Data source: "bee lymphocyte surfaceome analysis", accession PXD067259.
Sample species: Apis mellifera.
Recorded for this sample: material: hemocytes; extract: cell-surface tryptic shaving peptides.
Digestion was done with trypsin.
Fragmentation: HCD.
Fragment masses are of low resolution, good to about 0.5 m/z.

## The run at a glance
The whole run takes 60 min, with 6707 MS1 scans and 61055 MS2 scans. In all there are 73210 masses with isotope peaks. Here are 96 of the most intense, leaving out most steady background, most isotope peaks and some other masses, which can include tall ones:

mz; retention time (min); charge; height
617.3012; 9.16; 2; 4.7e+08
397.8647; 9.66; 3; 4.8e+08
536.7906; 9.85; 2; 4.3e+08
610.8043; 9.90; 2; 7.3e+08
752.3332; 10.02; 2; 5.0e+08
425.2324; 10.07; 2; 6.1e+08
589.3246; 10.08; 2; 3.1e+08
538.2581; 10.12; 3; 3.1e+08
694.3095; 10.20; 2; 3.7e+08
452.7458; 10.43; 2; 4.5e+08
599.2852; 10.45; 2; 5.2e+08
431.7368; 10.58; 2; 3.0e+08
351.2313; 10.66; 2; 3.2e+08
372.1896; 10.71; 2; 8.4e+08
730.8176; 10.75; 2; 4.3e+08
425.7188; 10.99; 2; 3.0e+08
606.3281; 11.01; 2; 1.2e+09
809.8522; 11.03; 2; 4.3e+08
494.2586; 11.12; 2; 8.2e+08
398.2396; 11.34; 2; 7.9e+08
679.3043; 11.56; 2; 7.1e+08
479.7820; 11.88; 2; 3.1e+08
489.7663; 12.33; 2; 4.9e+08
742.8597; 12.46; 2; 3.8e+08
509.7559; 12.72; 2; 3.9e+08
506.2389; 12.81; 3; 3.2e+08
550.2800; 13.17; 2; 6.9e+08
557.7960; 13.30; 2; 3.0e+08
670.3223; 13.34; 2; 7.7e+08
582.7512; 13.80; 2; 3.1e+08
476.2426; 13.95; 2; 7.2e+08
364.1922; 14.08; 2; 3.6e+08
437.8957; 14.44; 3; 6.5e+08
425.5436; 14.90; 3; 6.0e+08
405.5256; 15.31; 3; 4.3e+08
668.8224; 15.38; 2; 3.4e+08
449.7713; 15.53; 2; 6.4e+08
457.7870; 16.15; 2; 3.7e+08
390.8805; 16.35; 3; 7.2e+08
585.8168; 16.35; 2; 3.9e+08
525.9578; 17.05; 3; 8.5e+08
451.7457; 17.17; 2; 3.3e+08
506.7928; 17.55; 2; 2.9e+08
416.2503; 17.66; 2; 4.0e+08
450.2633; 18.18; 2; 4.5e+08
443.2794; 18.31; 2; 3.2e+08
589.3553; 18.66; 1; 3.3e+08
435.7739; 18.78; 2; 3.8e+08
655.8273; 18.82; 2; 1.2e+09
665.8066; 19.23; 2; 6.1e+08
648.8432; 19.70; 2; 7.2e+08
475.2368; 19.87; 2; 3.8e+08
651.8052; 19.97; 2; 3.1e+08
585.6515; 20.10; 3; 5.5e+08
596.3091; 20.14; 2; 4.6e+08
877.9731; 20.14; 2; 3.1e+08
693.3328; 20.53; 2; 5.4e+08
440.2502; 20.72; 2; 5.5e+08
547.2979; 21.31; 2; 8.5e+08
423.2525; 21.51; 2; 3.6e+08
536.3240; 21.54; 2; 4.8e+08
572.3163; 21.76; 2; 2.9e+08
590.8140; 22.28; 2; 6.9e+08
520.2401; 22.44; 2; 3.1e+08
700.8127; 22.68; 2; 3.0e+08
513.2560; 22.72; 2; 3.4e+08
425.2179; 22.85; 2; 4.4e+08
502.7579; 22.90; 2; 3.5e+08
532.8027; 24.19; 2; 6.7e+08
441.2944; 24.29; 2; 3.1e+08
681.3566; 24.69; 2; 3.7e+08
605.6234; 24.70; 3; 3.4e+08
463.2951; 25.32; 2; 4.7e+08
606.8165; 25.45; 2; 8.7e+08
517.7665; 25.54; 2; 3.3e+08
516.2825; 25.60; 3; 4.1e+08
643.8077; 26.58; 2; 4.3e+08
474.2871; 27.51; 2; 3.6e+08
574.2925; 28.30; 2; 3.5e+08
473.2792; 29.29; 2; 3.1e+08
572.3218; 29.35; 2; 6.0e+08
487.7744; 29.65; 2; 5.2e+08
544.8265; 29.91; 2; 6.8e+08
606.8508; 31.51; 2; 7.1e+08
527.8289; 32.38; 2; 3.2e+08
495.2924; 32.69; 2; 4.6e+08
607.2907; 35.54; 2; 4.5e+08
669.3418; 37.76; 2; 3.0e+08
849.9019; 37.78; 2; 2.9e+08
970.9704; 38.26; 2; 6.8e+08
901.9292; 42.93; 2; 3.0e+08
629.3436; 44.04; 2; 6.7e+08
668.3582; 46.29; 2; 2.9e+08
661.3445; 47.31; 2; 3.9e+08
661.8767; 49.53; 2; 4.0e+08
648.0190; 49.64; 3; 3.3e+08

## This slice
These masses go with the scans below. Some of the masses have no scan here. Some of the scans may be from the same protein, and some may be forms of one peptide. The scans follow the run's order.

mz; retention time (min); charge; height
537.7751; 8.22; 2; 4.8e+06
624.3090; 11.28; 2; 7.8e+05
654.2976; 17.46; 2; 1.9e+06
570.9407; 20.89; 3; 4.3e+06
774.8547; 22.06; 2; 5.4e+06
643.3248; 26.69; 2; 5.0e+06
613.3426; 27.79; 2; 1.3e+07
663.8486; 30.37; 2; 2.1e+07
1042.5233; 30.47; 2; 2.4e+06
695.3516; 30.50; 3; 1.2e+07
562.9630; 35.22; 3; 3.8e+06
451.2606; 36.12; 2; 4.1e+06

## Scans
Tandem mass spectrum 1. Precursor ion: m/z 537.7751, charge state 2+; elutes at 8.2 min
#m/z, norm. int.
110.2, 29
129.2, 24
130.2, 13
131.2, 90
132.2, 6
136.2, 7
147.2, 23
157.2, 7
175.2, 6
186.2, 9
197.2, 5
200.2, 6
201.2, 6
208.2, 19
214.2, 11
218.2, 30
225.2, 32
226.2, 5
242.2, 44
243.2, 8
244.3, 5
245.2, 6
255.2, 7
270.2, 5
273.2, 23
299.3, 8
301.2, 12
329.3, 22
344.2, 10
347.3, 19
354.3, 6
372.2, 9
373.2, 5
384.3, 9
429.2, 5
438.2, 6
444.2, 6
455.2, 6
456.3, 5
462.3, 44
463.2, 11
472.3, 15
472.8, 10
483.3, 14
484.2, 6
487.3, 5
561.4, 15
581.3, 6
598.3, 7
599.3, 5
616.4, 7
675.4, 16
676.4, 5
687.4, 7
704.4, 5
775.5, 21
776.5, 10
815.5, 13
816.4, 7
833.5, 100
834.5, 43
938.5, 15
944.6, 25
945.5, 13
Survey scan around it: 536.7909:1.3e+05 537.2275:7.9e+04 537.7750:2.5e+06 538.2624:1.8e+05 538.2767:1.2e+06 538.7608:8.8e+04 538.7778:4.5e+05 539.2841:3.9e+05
Assigned peaks: 147.2 y1 +K, 218.2 y2 +A, 347.3 y3 +E, 462.3 y4 +D, 561.4 y5 +V, 675.4 y6 +N, 833.5 y8 +GT, 242.2 b2 +LQ, 299.3 b3 +G, 129.2 y1-H2O, 200.2 y2-H2O, 444.2 y4-H2O, 815.5 y8-H2O, 944.6 y9-NH3, 472.3 y9-H2O^2+, 225.2 b2-NH3, 214.2 a2, 372.2 a4, 329.3 y3-H2O or y6-H2O^2+, 463.2 y4 isotope, 676.4 y6 isotope, 834.5 y8 isotope, 945.5 y9-NH3 isotope
Best hit: LQGTNVDEAK
Confidence: 99%
Source protein: Succinate--CoA ligase [ADP-forming] subunit beta, mitochondrial (LOC551958, A0A7M7R874)

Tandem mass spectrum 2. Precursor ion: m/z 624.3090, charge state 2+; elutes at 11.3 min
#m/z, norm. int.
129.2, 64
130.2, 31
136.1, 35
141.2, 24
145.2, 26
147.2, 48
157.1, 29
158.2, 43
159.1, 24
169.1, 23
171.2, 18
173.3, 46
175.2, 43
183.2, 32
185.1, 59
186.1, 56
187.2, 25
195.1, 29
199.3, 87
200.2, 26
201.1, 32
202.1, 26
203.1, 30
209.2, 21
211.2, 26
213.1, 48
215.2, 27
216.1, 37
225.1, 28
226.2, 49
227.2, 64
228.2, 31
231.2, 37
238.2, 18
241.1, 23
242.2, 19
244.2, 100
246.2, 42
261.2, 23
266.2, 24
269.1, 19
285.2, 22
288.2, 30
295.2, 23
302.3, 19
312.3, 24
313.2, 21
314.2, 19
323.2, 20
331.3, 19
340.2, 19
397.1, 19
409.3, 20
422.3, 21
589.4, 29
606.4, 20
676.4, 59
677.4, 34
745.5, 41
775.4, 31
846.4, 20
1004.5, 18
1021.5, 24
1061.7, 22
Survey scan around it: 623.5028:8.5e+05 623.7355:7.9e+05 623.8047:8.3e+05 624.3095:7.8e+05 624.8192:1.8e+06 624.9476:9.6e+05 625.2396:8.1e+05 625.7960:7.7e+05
Assigned peaks: 175.2 y1 +R, 246.2 y2 +A, 676.4 y6, 1021.5 y9 +ETD, 227.2 b2 +IL, 157.1 y1-H2O, 1004.5 y9-NH3, 209.2 b2-H2O, 199.3 a2, 677.4 y6 isotope
Best hit: ILETDAETEAR
Confidence: 60%
Source protein: 17S U2 SnRNP complex component HTATSF1 (LOC408387, A0A7M7R576), if the peptide is right

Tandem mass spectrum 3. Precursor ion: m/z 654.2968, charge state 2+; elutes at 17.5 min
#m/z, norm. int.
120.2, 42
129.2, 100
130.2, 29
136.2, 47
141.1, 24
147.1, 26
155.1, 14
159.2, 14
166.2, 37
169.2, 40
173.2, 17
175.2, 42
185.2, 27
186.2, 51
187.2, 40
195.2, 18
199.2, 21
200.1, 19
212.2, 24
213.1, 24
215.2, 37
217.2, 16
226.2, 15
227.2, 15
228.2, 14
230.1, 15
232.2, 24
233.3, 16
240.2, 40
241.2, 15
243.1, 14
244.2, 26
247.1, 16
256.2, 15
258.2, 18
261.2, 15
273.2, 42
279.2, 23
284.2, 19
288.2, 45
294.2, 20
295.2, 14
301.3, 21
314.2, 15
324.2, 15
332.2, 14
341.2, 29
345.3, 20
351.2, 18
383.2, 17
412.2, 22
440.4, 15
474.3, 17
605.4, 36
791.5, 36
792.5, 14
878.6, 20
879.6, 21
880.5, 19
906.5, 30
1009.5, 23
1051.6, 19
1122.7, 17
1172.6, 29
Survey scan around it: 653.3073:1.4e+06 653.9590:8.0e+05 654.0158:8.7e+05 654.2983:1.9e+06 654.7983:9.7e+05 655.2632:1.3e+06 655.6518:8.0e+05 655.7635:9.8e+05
Assigned peaks: 175.2 y1 +R, 232.2 y2 +G, 345.3 y3 +I, 474.3 y4 +E, 605.4 y5 +M, 791.5 y7 +SV, 906.5 y8 +D, 1122.7 y10 +SE, 186.2 b2 +AN, 273.2 b3 +S, 215.2 y2-NH3, 169.2 b2-NH3, 256.2 b3-NH3, 792.5 y7 isotope
Best hit: ANSEDSVMEIGR
Confidence: 99%
Source protein: eIF-4F 25 kDa subunit (551901, A0A7M7LTK0)

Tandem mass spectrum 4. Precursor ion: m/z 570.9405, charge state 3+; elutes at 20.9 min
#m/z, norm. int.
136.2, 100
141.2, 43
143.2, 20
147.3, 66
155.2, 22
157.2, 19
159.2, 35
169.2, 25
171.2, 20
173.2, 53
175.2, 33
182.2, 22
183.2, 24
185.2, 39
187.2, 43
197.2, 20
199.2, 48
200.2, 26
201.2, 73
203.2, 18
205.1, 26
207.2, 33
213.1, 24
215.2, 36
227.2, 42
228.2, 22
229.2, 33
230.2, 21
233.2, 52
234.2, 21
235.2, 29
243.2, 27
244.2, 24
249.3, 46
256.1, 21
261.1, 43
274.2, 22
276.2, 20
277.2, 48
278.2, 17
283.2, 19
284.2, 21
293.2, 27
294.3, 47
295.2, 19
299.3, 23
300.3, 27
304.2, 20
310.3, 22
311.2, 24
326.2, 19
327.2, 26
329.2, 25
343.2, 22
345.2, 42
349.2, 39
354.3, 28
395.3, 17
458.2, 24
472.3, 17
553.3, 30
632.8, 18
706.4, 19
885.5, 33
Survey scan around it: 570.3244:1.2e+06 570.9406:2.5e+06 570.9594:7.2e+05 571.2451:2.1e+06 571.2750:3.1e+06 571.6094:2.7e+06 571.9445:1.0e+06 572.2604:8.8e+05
Assigned peaks: 147.3 y1 +K, 294.3 y2 +F, 395.3 y3 +T, 632.8 y11^2+, 706.4 y12^2+ +F, 187.2 b2 +AD, 300.3 b3 +I, 276.2 y2-H2O, 169.2 b2-H2O, 159.2 a2
Best hit: ADIFENDNRPSGTFK
Confidence: 90%
Source protein: Uncharacterized protein LOC551635 precursor (551635, A0A7M6W8L4)

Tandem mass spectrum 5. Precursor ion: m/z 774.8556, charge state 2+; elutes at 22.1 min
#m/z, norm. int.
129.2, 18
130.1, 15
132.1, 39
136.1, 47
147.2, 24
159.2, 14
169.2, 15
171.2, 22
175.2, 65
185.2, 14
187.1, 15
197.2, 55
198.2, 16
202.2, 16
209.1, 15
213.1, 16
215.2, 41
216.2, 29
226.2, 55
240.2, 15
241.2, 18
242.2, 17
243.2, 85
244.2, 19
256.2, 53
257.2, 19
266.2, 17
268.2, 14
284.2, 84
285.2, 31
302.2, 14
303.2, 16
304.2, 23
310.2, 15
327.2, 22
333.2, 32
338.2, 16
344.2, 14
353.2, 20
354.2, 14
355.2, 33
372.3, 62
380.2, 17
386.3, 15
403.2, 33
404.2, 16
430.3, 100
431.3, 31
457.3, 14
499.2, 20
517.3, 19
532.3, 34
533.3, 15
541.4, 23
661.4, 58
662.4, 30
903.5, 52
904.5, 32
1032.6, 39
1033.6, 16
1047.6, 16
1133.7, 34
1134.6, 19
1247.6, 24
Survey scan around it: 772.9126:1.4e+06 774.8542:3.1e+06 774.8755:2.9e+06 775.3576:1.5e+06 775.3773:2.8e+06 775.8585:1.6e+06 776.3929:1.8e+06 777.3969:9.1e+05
Assigned peaks: 175.2 y1 +R, 304.2 y2 +E, 403.2 y3 +V, 532.3 y4 +E, 661.4 y5 +E, 903.5 y7 +EI, 1032.6 y8 +E, 1133.7 y9 +T, 1247.6 y10 +N, 215.2 b2 +(+42.01)-AT, 302.2 b3 +S, 517.3 b5 +NT, 386.3 y3-NH3, 197.2 b2-H2O, 284.2 b3-H2O, 499.2 b5-H2O, 187.1 a2, 533.3 y4 isotope, 662.4 y5 isotope, 904.5 y7 isotope, 1033.6 y8 isotope, 1134.6 y9 isotope
Best hit: (+42.01)-ATSNTEEIEEVER
Confidence: 99%
Source protein: eIF-4F 25 kDa subunit (551901, A0A7M7LTK0)

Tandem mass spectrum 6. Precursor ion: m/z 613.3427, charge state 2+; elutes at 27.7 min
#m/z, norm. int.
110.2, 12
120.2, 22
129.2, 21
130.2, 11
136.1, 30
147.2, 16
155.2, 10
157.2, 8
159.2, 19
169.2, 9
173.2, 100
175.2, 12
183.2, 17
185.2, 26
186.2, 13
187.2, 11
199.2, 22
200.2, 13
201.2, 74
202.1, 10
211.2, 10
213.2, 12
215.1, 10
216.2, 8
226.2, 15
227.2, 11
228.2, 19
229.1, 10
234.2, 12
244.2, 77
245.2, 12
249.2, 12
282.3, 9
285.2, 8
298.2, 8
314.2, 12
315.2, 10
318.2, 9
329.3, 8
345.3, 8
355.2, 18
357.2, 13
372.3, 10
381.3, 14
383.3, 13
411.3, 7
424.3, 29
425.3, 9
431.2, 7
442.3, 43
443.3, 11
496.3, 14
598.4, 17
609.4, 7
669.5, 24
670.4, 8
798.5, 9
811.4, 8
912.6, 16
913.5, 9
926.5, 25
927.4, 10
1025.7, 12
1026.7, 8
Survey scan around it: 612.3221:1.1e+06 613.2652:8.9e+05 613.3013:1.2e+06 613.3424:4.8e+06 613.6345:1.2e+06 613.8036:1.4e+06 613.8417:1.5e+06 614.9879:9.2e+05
Assigned peaks: 147.2 y1 +K, 244.2 y2 +P, 345.3 y3 +T, 442.3 y4 +P, 598.4 y6 +GV, 669.5 y7 +A, 798.5 y8 +E, 912.6 y9 +N, 1025.7 y10 +L, 201.2 b2 +SL, 314.2 b3 +L, 129.2 y1-H2O, 226.2 y2-H2O, 424.3 y4-H2O, 183.2 b2-H2O, 411.3 b4-NH3, 173.2 a2, 443.3 y4 isotope, 670.4 y7 isotope, 913.5 y9 isotope, 1026.7 y10 isotope
Best hit: SLLNEAGVPTPK
Confidence: 99%
Source protein: Succinate--CoA ligase [ADP-forming] subunit beta, mitochondrial (LOC551958, A0A7M7R874)

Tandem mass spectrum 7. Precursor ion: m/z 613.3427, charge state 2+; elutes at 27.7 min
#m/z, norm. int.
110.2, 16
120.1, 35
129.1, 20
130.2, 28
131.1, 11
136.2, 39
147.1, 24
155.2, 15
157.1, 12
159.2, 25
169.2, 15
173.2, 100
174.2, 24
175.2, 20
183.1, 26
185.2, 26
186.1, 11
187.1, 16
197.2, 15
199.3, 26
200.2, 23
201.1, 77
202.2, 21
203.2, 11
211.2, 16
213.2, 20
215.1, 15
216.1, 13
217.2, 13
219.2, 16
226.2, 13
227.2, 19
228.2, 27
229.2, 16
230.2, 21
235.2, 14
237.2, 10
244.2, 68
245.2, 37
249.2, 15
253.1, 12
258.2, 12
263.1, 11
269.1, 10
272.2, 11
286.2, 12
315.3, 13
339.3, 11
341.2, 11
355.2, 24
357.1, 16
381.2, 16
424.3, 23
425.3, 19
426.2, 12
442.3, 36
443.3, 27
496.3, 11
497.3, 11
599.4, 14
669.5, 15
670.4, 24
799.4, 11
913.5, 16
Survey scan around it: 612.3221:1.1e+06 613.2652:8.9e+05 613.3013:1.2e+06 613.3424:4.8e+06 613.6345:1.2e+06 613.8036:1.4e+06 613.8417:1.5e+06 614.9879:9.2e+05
The same precursor as scan 6 and at about the same time. The peaks in common include that scan's b2, y1, y2, y4 and y7.
Assigned peaks: 147.1 y1 +K, 244.2 y2 +P, 442.3 y4 +PT, 669.5 y7 +AGV, 201.1 b2 +SL, 129.1 y1-H2O, 226.2 y2-H2O, 227.2 y2-NH3, 424.3 y4-H2O, 183.1 b2-H2O, 173.2 a2, 286.2 a3
Best hit: SLLNEAGVPTPK
Confidence: 90%
Source protein: Succinate--CoA ligase [ADP-forming] subunit beta, mitochondrial (LOC551958, A0A7M7R874)

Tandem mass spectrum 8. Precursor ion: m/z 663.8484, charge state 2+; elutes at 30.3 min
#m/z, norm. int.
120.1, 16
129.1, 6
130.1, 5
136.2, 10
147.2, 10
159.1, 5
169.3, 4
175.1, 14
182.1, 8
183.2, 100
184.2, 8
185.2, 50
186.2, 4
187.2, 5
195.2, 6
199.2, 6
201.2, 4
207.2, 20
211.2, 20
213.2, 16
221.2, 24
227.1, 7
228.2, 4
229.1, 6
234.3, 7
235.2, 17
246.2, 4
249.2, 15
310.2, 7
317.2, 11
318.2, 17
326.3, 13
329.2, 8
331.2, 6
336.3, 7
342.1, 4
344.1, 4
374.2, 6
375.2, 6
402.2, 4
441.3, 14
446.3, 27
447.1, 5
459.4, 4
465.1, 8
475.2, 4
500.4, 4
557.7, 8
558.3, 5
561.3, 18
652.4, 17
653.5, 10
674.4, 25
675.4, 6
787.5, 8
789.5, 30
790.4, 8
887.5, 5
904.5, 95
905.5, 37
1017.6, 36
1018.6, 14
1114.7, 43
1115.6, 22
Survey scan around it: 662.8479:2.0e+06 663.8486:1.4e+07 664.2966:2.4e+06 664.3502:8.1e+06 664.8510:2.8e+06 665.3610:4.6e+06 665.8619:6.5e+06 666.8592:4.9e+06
Assigned peaks: 175.1 y1 +R, 246.2 y2 +A, 317.2 y3 +A, 446.3 y4 +E, 561.3 y5 +D, 674.4 y6 +L, 789.5 y7 +D, 904.5 y8 +D, 1017.6 y9 +I, 1114.7 y10 +P, 557.7 y10^2+, 213.2 b2 +IV, 310.2 b3 +P, 229.1 y2-NH3, 887.5 y8-NH3, 195.2 b2-H2O, 185.2 a2, 447.1 y4 isotope, 675.4 y6 isotope, 790.4 y7 isotope, 905.5 y8 isotope, 1018.6 y9 isotope, 1115.6 y10 isotope
Best hit: IVPIDDLDEAAR
Confidence: 99%
Source protein: Succinate--CoA ligase [ADP-forming] subunit beta, mitochondrial (LOC551958, A0A7M7R874)

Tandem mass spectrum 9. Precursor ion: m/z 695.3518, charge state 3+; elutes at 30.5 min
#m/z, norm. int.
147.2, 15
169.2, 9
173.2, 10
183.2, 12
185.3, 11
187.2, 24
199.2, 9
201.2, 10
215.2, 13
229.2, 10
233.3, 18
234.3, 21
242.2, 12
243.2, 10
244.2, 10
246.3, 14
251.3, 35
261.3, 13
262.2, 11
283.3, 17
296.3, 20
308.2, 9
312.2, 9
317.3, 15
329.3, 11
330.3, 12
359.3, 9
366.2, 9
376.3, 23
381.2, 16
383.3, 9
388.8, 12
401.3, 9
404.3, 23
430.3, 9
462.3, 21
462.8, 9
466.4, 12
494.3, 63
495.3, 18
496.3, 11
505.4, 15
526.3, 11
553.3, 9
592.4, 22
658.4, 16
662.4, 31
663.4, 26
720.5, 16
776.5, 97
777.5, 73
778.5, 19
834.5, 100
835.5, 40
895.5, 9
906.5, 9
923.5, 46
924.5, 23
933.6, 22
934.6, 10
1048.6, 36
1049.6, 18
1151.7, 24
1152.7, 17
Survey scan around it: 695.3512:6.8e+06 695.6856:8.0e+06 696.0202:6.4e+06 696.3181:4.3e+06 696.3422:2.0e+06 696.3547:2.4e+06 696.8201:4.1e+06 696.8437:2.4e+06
Assigned peaks: 147.2 y1 +K, 246.3 y2 +V, 317.3 y3 +A, 404.3 y4 +S, 505.4 y5 +T, 592.4 y6 +S, 720.5 y8 +GA, 777.5 y9 +G, 834.5 y10 +G, 933.6 y11 +V, 1048.6 y12 +D, 251.3 b2 +LH, 308.2 b3 +G, 183.2 b4^2+ +G, 494.3 b5 +E, 296.3 b6^2+ +P, 662.4 b7 +A, 776.5 b8 +N, 388.8 b8^2+, 923.5 b9 +F, 462.3 b9^2+, 1151.7 b11 +LD, 229.2 y2-NH3, 233.3 b2-H2O, 906.5 b9-NH3, 466.4 a5, 895.5 a9, 495.3 b5 isotope, 778.5 y9 isotope, 835.5 y10 isotope, 924.5 b9 isotope, 934.6 y11 isotope, 1049.6 y12 isotope, 1152.7 b11 isotope
Best hit: LHGGEPANFLDVGGGASTSAVK
Confidence: 99%
Source protein: Succinate--CoA ligase [ADP-forming] subunit beta, mitochondrial (LOC551958, A0A7M7R874)

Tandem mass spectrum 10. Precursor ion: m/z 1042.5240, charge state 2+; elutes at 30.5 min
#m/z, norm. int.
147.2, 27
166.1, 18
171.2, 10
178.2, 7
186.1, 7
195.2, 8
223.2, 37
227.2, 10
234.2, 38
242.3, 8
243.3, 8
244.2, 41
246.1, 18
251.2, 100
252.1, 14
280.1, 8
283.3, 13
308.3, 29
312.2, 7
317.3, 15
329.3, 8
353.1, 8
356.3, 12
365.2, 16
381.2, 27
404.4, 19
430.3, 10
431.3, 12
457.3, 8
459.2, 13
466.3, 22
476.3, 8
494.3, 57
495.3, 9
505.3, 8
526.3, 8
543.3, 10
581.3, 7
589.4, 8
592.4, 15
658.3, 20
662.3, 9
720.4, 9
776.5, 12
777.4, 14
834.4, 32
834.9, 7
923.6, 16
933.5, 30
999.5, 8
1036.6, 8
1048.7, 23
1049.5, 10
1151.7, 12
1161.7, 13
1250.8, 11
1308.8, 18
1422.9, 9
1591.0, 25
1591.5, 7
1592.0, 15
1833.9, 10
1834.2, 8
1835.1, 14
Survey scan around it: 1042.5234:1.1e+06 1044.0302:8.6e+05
The same neutral mass as scan 9, in a different charge state and at about the same time. Shared peaks include that scan's y4, y5, y6, y8, y9, y10, y11 and y12.
Assigned peaks: 147.2 y1 +K, 246.1 y2 +V, 317.3 y3 +A, 404.4 y4 +S, 505.3 y5 +T, 592.4 y6 +S, 720.4 y8 +GA, 777.4 y9 +G, 834.4 y10 +G, 933.5 y11 +V, 1048.7 y12 +D, 1161.7 y13 +L, 581.3 y13^2+, 1308.8 y14 +F, 1422.9 y15 +N, 1591.0 y17 +PA, 1833.9 y20 +GGE, 251.2 b2 +LH, 308.3 b3 +G, 365.2 b4 +G, 494.3 b5 +E, 662.3 b7 +PA, 776.5 b8 +N, 923.6 b9 +F, 1036.6 b10 +L, 1151.7 b11 +D, 1250.8 b12 +V, 234.2 b2-NH3, 476.3 b5-H2O, 223.2 a2, 466.3 a5, 495.3 b5 isotope, 1049.5 y12 isotope
Best hit: LHGGEPANFLDVGGGASTSAVK
Confidence: 99%
Source protein: Succinate--CoA ligase [ADP-forming] subunit beta, mitochondrial (LOC551958, A0A7M7R874)

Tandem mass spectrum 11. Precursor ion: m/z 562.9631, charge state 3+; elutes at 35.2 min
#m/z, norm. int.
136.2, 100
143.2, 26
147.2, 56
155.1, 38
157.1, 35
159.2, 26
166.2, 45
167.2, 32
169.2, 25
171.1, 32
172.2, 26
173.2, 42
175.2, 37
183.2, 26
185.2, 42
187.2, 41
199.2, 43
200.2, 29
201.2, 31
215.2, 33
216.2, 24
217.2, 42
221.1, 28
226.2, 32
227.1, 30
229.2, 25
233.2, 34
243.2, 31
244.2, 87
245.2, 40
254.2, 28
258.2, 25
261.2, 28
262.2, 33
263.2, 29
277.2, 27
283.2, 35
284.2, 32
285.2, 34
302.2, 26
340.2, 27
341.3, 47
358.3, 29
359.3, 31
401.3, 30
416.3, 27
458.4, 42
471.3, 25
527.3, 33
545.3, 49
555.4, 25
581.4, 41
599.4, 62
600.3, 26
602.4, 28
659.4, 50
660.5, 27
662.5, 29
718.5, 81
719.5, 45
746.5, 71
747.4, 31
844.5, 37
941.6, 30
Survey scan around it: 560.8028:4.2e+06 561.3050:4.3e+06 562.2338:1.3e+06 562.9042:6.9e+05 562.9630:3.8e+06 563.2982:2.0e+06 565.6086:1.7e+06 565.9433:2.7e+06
Assigned peaks: 147.2 y1 +K, 244.2 y2 +P, 358.3 y3 +N, 602.4 y5 +PF, 659.4 y6 +G, 844.5 y8 +GQ, 941.6 y9 +P, 471.3 y9^2+, 254.2 b2 +RP, 401.3 b3 +F, 201.2 b3^2+, 599.4 b5 +PT, 746.5 b6 +F, 340.2 y3-H2O, 581.4 b5-H2O, 226.2 a2 or y2-H2O, 600.3 b5 isotope, 660.5 y6 isotope, 747.4 b6 isotope
Best hit: RPFPTFPGQGPFNPK
Confidence: 99%
Source protein: Abaecin (P15450)

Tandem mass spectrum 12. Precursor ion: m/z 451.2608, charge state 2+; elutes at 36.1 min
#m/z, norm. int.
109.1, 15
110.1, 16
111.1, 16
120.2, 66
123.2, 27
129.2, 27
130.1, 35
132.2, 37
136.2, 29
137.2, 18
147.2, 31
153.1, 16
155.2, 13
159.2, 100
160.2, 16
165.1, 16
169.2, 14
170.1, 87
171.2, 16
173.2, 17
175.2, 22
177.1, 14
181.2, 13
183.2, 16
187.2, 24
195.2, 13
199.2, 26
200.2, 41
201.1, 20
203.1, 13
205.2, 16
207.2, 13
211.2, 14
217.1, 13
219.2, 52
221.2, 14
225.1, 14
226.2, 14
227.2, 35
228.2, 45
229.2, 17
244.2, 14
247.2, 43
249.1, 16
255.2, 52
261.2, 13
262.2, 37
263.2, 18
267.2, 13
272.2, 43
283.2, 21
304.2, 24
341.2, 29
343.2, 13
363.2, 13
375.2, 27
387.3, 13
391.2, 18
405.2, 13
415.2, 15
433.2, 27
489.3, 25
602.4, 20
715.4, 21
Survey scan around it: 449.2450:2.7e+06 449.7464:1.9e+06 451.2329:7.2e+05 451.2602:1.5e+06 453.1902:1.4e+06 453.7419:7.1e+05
Assigned peaks: 147.2 y1 +K, 262.2 y2 +D, 375.2 y3 +L, 489.3 y4 +N, 602.4 y5 +I, 715.4 y6 +L, 129.2 y1-H2O, 272.2 a2
Best hit: WLINLDK
Confidence: 98%
Source protein: eIF-4F 25 kDa subunit (551901, A0A7M7LTK0)

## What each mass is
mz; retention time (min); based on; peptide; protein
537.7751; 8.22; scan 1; LQGTNVDEAK; Succinate--CoA ligase [ADP-forming] subunit beta, mitochondrial (A0A7M7R874)
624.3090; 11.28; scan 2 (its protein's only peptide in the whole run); ILETDAETEAR (uncertain); 17S U2 SnRNP complex component HTATSF1 (A0A7M7R576), if the peptide is right (rests on one peptide)
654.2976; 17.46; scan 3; ANSEDSVMEIGR; eIF-4F 25 kDa subunit (A0A7M7LTK0)
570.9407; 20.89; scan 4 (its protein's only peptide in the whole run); ADIFENDNRPSGTFK; Uncharacterized protein LOC551635 precursor (A0A7M6W8L4) (rests on one peptide)
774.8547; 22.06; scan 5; (+42.01)-ATSNTEEIEEVER; eIF-4F 25 kDa subunit (A0A7M7LTK0)
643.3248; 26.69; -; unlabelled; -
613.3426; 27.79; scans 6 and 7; SLLNEAGVPTPK; Succinate--CoA ligase [ADP-forming] subunit beta, mitochondrial (A0A7M7R874)
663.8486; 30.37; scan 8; IVPIDDLDEAAR; Succinate--CoA ligase [ADP-forming] subunit beta, mitochondrial (A0A7M7R874)
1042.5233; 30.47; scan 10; LHGGEPANFLDVGGGASTSAVK; Succinate--CoA ligase [ADP-forming] subunit beta, mitochondrial (A0A7M7R874)
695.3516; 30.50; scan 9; LHGGEPANFLDVGGGASTSAVK; Succinate--CoA ligase [ADP-forming] subunit beta, mitochondrial (A0A7M7R874)
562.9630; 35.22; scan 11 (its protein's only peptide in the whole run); RPFPTFPGQGPFNPK; Abaecin (P15450) (rests on one peptide)
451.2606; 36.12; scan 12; WLINLDK; eIF-4F 25 kDa subunit (A0A7M7LTK0)

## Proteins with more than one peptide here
- Scans 1, 6, 7, 8, 9 and 10: 4 peptides of Succinate--CoA ligase [ADP-forming] subunit beta, mitochondrial (LOC551958, A0A7M7R874). These scans cover residues 451-462, 725-746, 796-805 and 815-826 of its 853 residues.
- Scans 3, 5 and 12: 3 peptides of eIF-4F 25 kDa subunit (551901, A0A7M7LTK0). These scans cover residues 2-14, 109-115 and 166-177 of its 213 residues.